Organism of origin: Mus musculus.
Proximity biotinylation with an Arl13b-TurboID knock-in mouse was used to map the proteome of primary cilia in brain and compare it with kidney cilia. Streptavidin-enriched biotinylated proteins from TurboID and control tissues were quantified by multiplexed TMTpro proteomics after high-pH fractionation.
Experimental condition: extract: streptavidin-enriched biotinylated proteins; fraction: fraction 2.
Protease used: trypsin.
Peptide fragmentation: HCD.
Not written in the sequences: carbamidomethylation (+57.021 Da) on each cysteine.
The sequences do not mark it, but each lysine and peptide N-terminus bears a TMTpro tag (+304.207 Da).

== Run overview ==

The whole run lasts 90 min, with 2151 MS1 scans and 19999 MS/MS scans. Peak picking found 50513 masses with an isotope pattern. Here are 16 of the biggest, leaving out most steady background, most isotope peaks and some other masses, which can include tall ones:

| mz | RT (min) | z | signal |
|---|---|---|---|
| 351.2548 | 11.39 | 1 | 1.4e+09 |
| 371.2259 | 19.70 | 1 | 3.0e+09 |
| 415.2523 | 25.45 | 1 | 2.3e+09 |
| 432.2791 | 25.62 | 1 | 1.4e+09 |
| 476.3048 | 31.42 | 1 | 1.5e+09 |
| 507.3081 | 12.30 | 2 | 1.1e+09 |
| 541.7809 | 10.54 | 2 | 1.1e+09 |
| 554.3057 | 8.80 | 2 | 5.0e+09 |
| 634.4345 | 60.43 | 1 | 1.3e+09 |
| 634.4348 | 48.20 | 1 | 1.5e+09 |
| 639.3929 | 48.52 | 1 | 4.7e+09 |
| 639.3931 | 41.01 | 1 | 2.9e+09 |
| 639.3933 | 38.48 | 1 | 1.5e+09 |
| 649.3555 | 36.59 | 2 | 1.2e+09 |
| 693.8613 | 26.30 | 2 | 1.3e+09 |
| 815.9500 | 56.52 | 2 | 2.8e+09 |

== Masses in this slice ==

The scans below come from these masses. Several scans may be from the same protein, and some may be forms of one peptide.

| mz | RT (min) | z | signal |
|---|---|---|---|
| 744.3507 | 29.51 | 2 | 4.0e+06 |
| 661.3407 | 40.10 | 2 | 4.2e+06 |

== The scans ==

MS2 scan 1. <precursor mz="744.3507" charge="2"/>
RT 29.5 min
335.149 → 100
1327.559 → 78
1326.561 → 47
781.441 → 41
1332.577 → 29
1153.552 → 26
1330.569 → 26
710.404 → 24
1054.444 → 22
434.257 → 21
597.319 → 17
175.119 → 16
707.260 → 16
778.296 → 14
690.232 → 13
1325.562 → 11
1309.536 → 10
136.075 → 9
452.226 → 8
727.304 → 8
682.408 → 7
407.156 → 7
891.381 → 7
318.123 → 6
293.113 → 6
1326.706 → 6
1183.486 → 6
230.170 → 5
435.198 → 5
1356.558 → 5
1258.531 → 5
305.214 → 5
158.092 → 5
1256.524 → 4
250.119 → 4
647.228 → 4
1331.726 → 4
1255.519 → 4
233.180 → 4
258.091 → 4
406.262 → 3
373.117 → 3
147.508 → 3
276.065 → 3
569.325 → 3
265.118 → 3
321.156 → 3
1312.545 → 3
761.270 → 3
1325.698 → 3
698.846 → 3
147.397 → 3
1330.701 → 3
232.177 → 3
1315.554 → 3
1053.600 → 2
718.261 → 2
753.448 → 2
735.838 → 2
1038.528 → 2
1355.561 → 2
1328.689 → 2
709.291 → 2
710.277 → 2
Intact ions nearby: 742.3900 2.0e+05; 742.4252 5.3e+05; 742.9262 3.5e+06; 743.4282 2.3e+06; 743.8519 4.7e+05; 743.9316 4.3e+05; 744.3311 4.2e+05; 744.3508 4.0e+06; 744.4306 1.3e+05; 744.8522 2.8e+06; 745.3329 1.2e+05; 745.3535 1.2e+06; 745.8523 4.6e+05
Leading candidate: EYIAPCDCR
Chance of being right: 99%
Alternative assignments: -
Source protein: Xaa-Pro aminopeptidase 1 (Xpnpep1, Q6P1B1)
Fragment matches: immonium Y 136.075 | y1-NH3 158.092 | y1 175.119 | internal-PC 258.091 | internal-CD 276.065 | cleaved tag 305.214 | y2-NH3 318.123 | y2 335.149 | internal-PCD 373.117 | a1 406.262 | b1 434.257 | a2 569.325 | b2 597.319 | a3 682.408 | y5-NH3 690.232 | y5 707.260 | b3 710.404 | prec-NH3++ 735.838 | a4 753.448 | y6-NH3 761.270 | y6 778.296 | b4 781.441 | y7 891.381 | b6 1038.528 | y8 1054.444 | b7 1153.552

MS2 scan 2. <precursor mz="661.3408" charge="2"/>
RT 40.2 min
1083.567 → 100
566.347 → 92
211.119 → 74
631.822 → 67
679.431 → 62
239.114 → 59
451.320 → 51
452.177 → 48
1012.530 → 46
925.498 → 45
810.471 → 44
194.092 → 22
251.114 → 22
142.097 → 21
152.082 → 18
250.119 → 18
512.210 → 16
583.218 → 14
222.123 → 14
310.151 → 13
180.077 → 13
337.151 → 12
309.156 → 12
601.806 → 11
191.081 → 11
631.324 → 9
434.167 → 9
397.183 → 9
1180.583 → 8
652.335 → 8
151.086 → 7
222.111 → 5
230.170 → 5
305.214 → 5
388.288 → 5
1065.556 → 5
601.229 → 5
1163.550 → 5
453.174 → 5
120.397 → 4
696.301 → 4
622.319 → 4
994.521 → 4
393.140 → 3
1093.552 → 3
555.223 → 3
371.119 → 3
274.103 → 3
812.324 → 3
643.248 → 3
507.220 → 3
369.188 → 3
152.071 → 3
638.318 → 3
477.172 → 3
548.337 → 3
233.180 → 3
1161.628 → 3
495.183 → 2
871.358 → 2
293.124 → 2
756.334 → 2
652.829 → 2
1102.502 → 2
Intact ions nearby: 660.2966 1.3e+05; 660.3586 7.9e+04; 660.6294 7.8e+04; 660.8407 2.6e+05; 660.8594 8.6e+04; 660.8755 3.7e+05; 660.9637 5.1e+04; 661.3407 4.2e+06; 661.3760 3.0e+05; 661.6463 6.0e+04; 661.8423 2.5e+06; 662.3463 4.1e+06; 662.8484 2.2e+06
Leading candidate: no reliable match

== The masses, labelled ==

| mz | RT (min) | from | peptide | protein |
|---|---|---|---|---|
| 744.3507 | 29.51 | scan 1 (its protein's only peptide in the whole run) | EYIAPCDCR | Xpnpep1 (rests on one peptide) |
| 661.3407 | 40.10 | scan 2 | unknown | - |